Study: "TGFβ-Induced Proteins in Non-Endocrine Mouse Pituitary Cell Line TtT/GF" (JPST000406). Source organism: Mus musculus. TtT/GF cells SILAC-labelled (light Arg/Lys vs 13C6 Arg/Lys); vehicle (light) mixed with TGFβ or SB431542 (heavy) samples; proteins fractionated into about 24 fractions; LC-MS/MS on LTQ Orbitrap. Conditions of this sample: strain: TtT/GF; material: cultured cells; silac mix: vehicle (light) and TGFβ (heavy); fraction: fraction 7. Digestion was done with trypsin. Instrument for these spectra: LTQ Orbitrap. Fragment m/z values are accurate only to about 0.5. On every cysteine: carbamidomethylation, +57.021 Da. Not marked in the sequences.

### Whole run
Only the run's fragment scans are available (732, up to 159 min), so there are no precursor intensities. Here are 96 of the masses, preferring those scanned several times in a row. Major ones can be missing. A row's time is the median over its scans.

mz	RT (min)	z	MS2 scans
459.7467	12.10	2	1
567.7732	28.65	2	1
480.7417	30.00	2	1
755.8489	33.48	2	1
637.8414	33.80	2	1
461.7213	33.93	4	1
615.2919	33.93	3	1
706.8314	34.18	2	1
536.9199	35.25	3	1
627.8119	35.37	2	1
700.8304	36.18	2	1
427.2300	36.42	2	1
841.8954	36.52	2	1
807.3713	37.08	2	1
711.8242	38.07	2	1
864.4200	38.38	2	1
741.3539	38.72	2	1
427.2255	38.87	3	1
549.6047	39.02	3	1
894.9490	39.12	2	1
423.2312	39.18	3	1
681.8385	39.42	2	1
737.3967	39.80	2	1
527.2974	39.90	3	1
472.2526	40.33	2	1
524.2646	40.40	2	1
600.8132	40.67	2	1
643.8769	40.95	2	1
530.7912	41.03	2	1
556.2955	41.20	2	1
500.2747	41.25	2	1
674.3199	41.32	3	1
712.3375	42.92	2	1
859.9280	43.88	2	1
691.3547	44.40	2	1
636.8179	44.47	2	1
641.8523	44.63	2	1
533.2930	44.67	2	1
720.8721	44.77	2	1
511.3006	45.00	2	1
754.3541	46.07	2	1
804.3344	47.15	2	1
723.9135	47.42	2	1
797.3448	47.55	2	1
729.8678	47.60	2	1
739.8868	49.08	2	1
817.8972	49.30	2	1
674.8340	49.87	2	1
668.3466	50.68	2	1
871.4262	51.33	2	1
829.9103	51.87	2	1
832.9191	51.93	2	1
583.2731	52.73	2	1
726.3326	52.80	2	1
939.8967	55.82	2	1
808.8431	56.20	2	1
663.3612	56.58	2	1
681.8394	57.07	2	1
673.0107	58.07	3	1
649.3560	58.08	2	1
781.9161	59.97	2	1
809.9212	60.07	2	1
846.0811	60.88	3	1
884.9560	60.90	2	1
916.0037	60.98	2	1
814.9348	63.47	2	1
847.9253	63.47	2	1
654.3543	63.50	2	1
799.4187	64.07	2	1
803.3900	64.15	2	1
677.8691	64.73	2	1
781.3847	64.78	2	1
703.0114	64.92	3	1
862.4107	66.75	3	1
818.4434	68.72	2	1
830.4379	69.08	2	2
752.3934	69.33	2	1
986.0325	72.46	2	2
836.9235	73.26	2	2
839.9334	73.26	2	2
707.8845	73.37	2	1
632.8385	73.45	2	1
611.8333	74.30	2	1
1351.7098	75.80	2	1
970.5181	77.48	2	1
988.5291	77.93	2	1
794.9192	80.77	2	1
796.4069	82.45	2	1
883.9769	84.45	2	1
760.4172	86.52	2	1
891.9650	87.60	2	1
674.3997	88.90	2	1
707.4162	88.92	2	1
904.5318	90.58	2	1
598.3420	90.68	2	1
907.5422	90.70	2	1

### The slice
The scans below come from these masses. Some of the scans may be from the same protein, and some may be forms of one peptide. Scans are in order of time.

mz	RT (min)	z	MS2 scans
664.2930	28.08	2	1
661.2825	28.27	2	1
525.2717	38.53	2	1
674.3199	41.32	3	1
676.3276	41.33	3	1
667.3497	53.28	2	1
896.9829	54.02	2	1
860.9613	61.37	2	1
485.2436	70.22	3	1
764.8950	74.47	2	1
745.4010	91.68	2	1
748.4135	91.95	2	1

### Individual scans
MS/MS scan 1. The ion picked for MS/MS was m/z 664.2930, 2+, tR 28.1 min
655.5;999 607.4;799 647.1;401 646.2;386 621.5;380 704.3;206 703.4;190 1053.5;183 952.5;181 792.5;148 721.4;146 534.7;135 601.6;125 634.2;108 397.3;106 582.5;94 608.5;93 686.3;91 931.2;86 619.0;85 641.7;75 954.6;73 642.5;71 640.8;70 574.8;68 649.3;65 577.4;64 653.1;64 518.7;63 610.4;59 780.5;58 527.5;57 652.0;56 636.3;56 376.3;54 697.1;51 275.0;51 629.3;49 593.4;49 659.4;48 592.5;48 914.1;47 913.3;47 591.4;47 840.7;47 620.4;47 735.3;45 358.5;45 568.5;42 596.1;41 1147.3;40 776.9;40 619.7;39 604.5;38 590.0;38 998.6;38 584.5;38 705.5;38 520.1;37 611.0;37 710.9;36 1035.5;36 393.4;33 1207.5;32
Marked peaks: 397.3 y3 +TDR[Label:13C(6)], 607.4 y5 +PI, 735.3 y6 +Q, 792.5 y7 +G, 952.5 y8 +C, 1053.5 y9 +T, 584.5 y10++ +N, 275.0 b2 +CN, 376.3 b3 +T, 593.4 b5 +CG, 721.4 b6 +Q, 931.2 b8 +PI, 1147.3 b10 +TD, 1035.5 y9-H2O, 703.4 b6-H2O, 704.3 b6-NH3, 913.3 b8-H2O, 655.5 precursor-H2O++, 608.5 y5 13C, 705.5 b6-NH3 13C
Proposed sequence: CNTCGQPITDR[Label:13C(6)]
Confidence in the match: 99%

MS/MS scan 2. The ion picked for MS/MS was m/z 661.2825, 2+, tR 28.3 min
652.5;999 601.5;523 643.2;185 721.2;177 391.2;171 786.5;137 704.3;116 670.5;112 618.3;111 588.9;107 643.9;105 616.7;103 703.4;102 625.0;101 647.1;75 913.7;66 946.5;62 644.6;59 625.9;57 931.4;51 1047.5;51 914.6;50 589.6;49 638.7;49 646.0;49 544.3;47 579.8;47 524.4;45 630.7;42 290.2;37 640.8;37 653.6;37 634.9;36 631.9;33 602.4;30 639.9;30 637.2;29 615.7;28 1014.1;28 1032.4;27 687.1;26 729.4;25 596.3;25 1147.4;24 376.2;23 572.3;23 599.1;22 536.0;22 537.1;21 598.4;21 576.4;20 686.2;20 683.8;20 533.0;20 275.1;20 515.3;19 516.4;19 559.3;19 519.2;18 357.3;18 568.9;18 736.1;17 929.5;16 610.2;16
Against scan 1, this peptide measures about 6.02 Da lighter. The peaks in common include that scan's b2, b3, b6, b8 and b10. Moved by the same mass: scan 1's y3 to 391.2, y5 to 601.5, y6 to 729.4, y7 to 786.5, y8 to 946.5.
Marked peaks: 290.2 y2 +DR, 391.2 y3 +T, 601.5 y5 +PI, 729.4 y6 +Q, 786.5 y7 +G, 946.5 y8 +C, 1047.5 y9 +T, 524.4 y9++, 275.1 b2 +CN, 376.2 b3 +T, 536.0 b4 +C, 721.2 b6 +GQ, 931.4 b8 +PI, 1032.4 b9 +T, 1147.4 b10 +D, 519.2 b4-NH3, 703.4 b6-H2O, 704.3 b6-NH3, 652.5 precursor-H2O++, 602.4 y5 13C
Proposed sequence: CNTCGQPITDR
Confidence in the match: 99%

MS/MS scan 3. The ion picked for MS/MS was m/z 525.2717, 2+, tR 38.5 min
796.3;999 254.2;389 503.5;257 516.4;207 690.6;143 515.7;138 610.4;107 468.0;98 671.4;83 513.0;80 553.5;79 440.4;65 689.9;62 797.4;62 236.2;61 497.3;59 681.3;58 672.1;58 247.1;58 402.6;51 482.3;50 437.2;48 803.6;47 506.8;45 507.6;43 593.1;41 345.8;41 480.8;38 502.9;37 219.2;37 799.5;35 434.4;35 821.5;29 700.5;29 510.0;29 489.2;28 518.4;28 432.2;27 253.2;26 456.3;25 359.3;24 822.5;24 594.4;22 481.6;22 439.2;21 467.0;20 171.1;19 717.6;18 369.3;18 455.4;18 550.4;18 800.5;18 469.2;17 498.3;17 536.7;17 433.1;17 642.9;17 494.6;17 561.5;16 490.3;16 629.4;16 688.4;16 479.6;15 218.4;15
Marked peaks: 254.2 y2 +TK[Label:13C(6)], 440.4 y4 +AD, 553.5 y5 +I, 690.6 y6 +H, 803.6 y7 +I, 468.0 y8++ +M, 247.1 b2 +DM, 497.3 b4 +IH, 610.4 b5 +I, 681.3 b6 +A, 796.3 b7 +D, 236.2 y2-H2O, 219.2 a2, 516.4 precursor-H2O++, 498.3 b4 13C, 797.4 b7 13C
Proposed sequence: DMIHIADTK[Label:13C(6)]
Confidence in the match: 99%

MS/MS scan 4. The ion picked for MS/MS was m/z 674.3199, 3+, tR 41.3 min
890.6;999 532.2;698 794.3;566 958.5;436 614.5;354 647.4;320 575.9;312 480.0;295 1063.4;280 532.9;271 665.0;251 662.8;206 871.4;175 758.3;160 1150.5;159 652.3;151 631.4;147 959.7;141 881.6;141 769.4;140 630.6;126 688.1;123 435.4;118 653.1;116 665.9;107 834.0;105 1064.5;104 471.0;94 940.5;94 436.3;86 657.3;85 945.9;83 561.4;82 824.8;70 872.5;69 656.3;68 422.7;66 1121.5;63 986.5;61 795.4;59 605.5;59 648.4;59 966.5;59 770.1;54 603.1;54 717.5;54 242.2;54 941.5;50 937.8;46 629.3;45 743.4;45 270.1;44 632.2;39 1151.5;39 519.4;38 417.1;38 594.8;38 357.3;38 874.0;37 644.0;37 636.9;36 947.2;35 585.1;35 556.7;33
Marked peaks: 647.4 y5, 794.3 y6 +F, 1063.4 y9 +PGD, 532.2 y9++, 1150.5 y10 +S, 575.9 y10++, 769.4 y13++ +HHI, 834.0 y14++ +E, 890.6 y15++ +L, 242.2 b2 +IQ, 758.3 b6, 871.4 b7 +I, 958.5 b8 +S, 480.0 b8++, 556.7 b10++ +PG, 614.5 b11++ +D, 688.1 b12++ +F, 874.0 b15++ +PDC, 937.8 b16++ +Q, 417.1 y3-H2O, 629.3 y5-H2O, 824.8 y14-H2O++, 940.5 b8-H2O, 471.0 b8-H2O++, 945.9 y16-NH3++ or y16-H2O++, 648.4 y5 13C, 795.4 y6 13C, 872.5 b7 13C, 941.5 b8-H2O 13C, 1064.5 y9 13C, 1151.5 y10 13C
Proposed sequence: IQLEHHISPGDFPDCQK
Confidence in the match: 99%

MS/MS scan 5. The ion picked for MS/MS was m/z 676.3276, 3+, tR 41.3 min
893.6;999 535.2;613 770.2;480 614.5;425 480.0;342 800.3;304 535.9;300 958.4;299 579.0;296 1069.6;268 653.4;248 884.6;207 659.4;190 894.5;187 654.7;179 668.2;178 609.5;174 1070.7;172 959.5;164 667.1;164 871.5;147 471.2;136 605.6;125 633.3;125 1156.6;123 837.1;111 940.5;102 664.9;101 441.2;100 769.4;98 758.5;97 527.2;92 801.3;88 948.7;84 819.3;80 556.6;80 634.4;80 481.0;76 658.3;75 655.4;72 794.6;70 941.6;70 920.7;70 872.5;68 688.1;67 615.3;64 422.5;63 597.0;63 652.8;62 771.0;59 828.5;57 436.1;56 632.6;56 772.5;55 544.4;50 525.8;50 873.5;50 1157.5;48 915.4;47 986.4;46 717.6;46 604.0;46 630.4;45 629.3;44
Compared with scan 4, this peptide measures about 6.02 Da heavier. The peaks in common include that scan's b6, b7, b8++, b11++ and b12++. Shifted by that mass, divided by the ion's charge: scan 4's y5 to 653.4, y6 to 800.3, y9 to 1069.6, y9++ to 535.2, y10 to 1156.6.
Marked peaks: 441.2 y3 +CQK[Label:13C(6)], 653.4 y5 +PD, 800.3 y6 +F, 915.4 y7 +D, 1069.6 y9 +PG, 535.2 y9++, 1156.6 y10 +S, 579.0 y10++, 772.5 y13++ +HHI, 837.1 y14++ +E, 893.6 y15++ +L, 758.5 b6, 871.5 b7 +I, 480.0 b8++ +S, 614.5 b11++ +PGD, 688.1 b12++ +F, 884.6 y15-H2O++, 940.5 b8-H2O, 605.6 b11-H2O++, 801.3 y6 13C, 872.5 b7 13C, 941.6 b8-H2O 13C, 1070.7 y9 13C, 1157.5 y10 13C
Proposed sequence: IQLEHHISPGDFPDCQK[Label:13C(6)]
Confidence in the match: 99%

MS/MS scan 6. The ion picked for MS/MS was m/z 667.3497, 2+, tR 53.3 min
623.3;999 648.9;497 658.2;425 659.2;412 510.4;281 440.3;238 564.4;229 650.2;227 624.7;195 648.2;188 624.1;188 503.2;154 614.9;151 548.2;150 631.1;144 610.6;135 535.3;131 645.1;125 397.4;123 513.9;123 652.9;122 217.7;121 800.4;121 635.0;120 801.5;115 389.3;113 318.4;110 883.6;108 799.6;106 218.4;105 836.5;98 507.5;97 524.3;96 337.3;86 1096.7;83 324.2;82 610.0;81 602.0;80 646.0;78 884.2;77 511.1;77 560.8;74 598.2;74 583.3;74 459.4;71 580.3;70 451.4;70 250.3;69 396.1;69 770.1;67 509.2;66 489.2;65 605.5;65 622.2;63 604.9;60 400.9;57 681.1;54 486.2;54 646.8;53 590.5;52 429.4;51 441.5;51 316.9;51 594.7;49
Marked peaks: 337.3 y3 +VGR[Label:13C(6)], 451.4 y4 +N, 564.4 y5 +I, 800.4 y7 +HV, 400.9 y7++, 610.0 y11++, 883.6 b8, 1096.7 b10 +NV, 658.2 precursor-H2O++
Proposed sequence: DVDGFHVINVGR[Label:13C(6)]
Confidence in the match: 99%

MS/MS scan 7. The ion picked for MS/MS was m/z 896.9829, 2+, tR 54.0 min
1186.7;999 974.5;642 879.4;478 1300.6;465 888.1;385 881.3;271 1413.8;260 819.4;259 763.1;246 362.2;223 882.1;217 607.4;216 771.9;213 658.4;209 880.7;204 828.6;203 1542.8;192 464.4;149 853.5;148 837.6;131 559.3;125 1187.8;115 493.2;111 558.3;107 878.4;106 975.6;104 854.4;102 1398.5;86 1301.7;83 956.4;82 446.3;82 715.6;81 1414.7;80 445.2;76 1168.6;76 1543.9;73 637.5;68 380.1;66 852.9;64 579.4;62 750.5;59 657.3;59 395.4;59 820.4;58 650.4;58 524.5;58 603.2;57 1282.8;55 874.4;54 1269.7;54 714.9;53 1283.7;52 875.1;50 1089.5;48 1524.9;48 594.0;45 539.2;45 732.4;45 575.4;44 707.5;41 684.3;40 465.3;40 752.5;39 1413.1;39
Marked peaks: 395.4 y3 +TLR[Label:13C(6)], 524.5 y4 +E, 637.5 y5 +I, 750.5 y6 +I, 837.6 y7 +S, 974.5 y8 +H, 1089.5 y9 +D, 1186.7 y10 +P, 594.0 y10++, 1300.6 y11 +N, 1413.8 y12 +I, 707.5 y12++, 1542.8 y13 +E, 771.9 y13++, 828.6 y14++ +L, 380.1 b3 +HLE, 493.2 b4 +I, 607.4 b5 +N, 819.4 b7 +PD, 956.4 b8 +H, 1269.7 b11 +SII, 1398.5 b12 +E, 732.4 y6-H2O, 1168.6 y10-H2O, 1282.8 y11-H2O, 1524.9 y13-H2O, 763.1 y13-H2O++, 362.2 b3-H2O, 579.4 a5, 888.1 precursor-H2O++, 975.6 y8 13C, 1187.8 y10 13C, 1301.7 y11 13C, 1414.7 y12 13C, 1543.9 y13 13C
Proposed sequence: HLEINPDHSIIETLR[Label:13C(6)]
Confidence in the match: 99%

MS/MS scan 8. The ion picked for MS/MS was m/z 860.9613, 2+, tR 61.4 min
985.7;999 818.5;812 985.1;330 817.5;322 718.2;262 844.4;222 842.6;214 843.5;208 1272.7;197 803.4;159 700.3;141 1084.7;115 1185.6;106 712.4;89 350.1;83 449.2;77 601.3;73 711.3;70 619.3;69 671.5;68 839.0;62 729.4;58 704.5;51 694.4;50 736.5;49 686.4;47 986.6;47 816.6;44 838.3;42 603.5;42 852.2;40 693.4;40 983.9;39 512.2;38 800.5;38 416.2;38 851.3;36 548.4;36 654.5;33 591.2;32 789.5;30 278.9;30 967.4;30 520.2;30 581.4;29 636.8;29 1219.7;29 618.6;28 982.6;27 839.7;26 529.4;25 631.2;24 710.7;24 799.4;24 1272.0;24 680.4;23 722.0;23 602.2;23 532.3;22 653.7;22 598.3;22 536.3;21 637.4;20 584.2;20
Marked peaks: 603.5 y5, 789.5 y7 +AD, 985.7 y9 +PV, 1084.7 y10 +V, 1185.6 y11 +T, 1272.7 y12 +S, 686.4 y13++ +V, 722.0 y14++ +A, 803.4 y15++ +Y, 350.1 b3 +DYA, 449.2 b4 +V, 536.3 b5 +S, 637.4 b6 +T, 736.5 b7 +V, 700.3 y6-H2O, 619.3 b6-H2O, 718.2 b7-H2O or y6, 986.6 y9 13C
Proposed sequence: DYAVSTVPVADSLHLK[Label:13C(6)]
Confidence in the match: 99%

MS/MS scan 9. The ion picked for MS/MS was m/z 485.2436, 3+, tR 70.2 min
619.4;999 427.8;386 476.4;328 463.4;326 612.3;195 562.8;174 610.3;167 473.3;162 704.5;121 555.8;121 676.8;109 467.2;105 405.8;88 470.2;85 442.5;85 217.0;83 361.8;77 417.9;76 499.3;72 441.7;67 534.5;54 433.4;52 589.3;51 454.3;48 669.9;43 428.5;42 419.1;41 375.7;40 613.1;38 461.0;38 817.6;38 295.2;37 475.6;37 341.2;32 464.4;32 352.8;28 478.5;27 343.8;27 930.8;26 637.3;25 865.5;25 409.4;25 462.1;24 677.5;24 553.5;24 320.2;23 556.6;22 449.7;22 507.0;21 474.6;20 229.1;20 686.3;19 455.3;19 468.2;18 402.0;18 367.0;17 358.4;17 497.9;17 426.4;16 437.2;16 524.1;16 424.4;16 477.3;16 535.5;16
Marked peaks: 341.2 y2 +CR[Label:13C(6)], 442.5 y3 +T, 589.3 y4 +F, 704.5 y5 +D, 817.6 y6 +L, 409.4 y6++, 534.5 y8++ +HI, 562.8 y9++ +G, 619.4 y10++ +L, 676.8 y11++ +D, 217.0 b2 +TD, 865.5 b8, 433.4 b8++, 507.0 b9++ +F
Proposed sequence: TDLGHILDFTCR[Label:13C(6)]
Confidence in the match: 99%

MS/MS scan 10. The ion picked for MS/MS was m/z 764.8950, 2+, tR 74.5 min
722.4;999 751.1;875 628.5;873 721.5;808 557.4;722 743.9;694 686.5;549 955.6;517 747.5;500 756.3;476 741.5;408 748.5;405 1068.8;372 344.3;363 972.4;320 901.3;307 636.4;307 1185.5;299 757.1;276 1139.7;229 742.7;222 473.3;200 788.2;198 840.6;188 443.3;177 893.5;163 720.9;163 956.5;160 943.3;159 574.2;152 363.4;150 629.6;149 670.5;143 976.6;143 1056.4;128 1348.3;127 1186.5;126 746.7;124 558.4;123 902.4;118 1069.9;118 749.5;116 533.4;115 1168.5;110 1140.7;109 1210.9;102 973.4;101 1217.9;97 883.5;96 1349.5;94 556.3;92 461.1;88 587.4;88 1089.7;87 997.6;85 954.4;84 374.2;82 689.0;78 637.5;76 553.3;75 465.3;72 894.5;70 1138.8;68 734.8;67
Marked peaks: 344.3 y2 +YR[Label:13C(6)], 443.3 y3 +V, 557.4 y4 +N, 628.5 y5 +A, 741.5 y6 +L, 840.6 y7 +V, 955.6 y8 +D, 1068.8 y9 +L, 1139.7 y10 +A, 1210.9 y11 +A, 461.1 b5, 574.2 b6 +L, 901.3 b9 +DVL, 972.4 b10 +A, 1185.5 b12 +NV, 556.3 b6-H2O, 883.5 b9-H2O, 1168.5 b12-NH3, 756.3 precursor-H2O++, 558.4 y4 13C, 629.6 y5 13C, 742.7 y6 13C, 902.4 b9 13C, 956.5 y8 13C, 973.4 b10 13C, 1069.9 y9 13C, 1140.7 y10 13C, 1186.5 b12 13C
Proposed sequence: CSAAALDVLANVYR[Label:13C(6)]
Confidence in the match: 99%

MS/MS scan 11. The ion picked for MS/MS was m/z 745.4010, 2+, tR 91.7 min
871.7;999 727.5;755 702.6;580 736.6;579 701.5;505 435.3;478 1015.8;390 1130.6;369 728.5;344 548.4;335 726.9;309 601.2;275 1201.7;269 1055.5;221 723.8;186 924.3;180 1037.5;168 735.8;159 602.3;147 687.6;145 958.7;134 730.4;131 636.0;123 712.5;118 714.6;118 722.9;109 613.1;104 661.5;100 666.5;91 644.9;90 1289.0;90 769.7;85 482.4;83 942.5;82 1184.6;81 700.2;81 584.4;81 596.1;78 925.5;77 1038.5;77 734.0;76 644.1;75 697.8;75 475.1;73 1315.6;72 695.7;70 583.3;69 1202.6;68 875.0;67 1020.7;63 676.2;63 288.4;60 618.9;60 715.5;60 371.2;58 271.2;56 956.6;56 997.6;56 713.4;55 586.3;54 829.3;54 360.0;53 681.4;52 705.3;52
Marked peaks: 288.4 y2 +LR, 435.3 y3 +F, 548.4 y4 +L, 661.5 y5 +L, 871.7 y7 +PL, 958.7 y8 +S, 1015.8 y9 +G, 1130.6 y10 +D, 1201.7 y11 +A, 1289.0 y12 +S, 644.9 y12++, 360.0 b4, 475.1 b5 +D, 829.3 b9, 942.5 b10 +L, 1055.5 b11 +L, 1315.6 b13 +FL, 997.6 y9-H2O, 636.0 y12-H2O++, 601.2 b7-H2O, 1037.5 b11-H2O, 1184.6 b12-H2O or y11-NH3, 736.6 precursor-H2O++
Proposed sequence: NSSADGSPLLLFLR
Confidence in the match: 99%

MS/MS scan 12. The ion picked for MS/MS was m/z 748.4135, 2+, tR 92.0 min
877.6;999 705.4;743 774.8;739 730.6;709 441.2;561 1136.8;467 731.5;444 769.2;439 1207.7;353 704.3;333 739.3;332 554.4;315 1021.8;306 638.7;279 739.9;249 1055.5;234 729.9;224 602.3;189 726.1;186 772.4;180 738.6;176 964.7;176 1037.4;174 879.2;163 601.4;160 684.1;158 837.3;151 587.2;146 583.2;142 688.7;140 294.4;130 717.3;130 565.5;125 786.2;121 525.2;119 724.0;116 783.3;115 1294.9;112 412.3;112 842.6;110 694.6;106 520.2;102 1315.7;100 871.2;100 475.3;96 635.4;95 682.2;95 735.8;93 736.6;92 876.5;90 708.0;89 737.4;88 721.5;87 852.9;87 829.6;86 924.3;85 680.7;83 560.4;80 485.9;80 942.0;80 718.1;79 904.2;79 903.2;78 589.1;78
Against scan 11, this peptide measures about 6.03 Da heavier. Shared peaks include scan 11's b5, b11 and b13. Moved by the same mass: scan 11's y2 to 294.4, y3 to 441.2, y4 to 554.4, y7 to 877.6, y8 to 964.7.
Marked peaks: 294.4 y2 +LR[Label:13C(6)], 441.2 y3 +F, 554.4 y4 +L, 877.6 y7 +PLL, 964.7 y8 +S, 1021.8 y9 +G, 1136.8 y10 +D, 1207.7 y11 +A, 1294.9 y12 +S, 475.3 b5, 1055.5 b11, 1315.7 b13 +FL, 601.4 b7-H2O, 1037.4 b11-H2O, 739.3 precursor-H2O++
Proposed sequence: NSSADGSPLLLFLR[Label:13C(6)]
Confidence in the match: 99%

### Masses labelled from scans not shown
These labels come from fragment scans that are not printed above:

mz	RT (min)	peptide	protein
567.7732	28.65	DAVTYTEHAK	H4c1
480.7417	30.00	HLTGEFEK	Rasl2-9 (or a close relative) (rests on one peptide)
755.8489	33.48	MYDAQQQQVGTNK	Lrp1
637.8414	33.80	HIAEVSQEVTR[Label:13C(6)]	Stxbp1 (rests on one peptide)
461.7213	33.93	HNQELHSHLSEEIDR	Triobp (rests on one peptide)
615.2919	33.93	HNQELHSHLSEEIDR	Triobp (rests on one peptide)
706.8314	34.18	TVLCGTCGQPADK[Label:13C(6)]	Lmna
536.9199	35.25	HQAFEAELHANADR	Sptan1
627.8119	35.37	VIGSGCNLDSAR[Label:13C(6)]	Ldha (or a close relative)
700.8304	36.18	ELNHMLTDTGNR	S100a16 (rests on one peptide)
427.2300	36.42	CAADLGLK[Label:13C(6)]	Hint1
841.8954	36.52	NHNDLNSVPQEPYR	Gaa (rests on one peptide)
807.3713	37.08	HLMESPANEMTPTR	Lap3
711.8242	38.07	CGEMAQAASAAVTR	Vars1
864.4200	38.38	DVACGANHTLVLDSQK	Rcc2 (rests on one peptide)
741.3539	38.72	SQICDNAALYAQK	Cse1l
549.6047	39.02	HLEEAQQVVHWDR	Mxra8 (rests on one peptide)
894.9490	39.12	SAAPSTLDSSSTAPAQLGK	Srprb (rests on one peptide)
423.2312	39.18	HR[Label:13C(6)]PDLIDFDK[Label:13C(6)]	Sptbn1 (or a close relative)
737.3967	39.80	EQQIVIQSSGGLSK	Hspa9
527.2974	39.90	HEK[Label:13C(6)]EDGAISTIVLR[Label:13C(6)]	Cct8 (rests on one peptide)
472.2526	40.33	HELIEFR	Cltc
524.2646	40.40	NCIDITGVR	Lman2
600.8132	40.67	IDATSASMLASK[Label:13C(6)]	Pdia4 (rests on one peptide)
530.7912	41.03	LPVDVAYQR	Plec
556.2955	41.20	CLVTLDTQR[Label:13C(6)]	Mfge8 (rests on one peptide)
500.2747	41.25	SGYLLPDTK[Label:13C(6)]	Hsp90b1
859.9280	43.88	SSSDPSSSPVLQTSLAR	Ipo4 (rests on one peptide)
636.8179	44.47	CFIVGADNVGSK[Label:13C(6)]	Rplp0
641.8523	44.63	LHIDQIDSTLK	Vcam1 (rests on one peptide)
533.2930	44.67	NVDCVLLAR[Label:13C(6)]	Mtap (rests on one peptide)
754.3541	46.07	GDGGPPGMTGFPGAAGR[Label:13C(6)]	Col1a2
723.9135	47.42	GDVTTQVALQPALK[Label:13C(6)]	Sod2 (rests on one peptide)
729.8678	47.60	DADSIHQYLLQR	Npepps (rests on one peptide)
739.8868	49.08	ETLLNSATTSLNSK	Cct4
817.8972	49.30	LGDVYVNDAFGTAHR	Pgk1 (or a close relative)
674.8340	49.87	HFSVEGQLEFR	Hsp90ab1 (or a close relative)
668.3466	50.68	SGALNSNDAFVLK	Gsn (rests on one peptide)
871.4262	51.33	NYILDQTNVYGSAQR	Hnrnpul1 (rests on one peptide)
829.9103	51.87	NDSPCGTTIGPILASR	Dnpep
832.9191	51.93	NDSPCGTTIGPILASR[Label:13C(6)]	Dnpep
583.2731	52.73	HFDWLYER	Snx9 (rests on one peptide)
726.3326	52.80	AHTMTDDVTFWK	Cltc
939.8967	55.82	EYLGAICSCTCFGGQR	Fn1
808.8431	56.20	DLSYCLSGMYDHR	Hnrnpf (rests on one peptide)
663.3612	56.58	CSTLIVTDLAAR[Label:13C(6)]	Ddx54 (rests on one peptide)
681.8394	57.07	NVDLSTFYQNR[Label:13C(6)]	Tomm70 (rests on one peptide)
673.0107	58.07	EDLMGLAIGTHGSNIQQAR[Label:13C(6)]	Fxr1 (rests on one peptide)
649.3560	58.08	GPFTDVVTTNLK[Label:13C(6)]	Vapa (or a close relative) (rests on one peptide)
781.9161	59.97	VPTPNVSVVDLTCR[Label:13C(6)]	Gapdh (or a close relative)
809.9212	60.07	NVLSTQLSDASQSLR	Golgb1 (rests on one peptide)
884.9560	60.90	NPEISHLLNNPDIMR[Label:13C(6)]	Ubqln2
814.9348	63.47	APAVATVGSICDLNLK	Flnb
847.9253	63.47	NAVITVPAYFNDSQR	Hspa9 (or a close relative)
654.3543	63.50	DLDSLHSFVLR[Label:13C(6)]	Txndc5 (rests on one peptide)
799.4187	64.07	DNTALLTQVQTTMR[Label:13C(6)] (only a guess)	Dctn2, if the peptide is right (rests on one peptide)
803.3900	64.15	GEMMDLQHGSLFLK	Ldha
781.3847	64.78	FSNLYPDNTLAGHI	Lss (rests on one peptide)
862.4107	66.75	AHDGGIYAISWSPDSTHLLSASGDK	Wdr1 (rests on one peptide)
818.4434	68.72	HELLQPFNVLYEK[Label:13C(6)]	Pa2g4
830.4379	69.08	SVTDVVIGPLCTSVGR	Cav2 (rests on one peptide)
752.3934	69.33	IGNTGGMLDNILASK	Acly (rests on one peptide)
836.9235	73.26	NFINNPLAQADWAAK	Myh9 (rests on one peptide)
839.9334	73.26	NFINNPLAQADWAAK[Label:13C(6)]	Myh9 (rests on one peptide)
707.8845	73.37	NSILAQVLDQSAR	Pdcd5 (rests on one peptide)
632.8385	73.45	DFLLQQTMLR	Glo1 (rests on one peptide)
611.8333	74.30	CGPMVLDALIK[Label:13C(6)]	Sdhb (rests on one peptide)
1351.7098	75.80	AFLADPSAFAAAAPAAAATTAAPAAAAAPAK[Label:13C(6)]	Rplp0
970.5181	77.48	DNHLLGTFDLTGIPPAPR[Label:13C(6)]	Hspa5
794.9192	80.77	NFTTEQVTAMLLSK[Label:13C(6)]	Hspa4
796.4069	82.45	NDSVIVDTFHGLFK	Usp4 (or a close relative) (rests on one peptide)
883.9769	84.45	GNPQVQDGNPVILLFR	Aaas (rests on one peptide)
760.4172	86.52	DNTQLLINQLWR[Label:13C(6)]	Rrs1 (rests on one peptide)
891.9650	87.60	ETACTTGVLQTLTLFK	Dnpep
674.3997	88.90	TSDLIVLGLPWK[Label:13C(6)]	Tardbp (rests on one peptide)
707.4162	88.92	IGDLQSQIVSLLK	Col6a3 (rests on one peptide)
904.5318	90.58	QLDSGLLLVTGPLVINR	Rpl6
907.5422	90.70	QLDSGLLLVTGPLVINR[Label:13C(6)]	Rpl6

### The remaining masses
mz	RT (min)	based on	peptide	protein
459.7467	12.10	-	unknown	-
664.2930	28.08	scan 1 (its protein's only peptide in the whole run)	CNTCGQPITDR[Label:13C(6)]	Zyx (rests on one peptide)
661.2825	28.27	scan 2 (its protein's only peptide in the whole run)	CNTCGQPITDR	Zyx (rests on one peptide)
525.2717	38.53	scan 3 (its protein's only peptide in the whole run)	DMIHIADTK[Label:13C(6)]	Eif3l (rests on one peptide)
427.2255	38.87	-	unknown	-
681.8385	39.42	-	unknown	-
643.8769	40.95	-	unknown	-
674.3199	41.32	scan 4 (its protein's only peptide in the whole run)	IQLEHHISPGDFPDCQK	Ehd2 (rests on one peptide)
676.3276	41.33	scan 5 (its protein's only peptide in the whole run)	IQLEHHISPGDFPDCQK[Label:13C(6)]	Ehd2 (rests on one peptide)
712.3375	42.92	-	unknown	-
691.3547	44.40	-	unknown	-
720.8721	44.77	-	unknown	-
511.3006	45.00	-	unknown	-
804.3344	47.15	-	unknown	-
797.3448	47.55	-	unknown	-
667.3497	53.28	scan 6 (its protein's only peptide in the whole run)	DVDGFHVINVGR[Label:13C(6)]	Mthfd2 (rests on one peptide)
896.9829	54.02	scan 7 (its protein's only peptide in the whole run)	HLEINPDHSIIETLR[Label:13C(6)]	Hsp90aa1 (rests on one peptide)
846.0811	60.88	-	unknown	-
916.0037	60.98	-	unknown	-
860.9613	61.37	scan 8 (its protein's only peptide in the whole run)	DYAVSTVPVADSLHLK[Label:13C(6)]	Ddah1 (rests on one peptide)
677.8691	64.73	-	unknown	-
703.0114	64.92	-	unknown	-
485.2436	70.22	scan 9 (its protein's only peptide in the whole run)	TDLGHILDFTCR[Label:13C(6)]	Nisch (rests on one peptide)
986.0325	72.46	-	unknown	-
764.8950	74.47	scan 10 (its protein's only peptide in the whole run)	CSAAALDVLANVYR[Label:13C(6)]	Tnpo1 (rests on one peptide)
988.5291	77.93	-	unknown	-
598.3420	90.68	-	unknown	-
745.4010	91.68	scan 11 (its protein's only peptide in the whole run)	NSSADGSPLLLFLR	Nop9 (rests on one peptide)
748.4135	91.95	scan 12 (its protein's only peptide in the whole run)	NSSADGSPLLLFLR[Label:13C(6)]	Nop9 (rests on one peptide)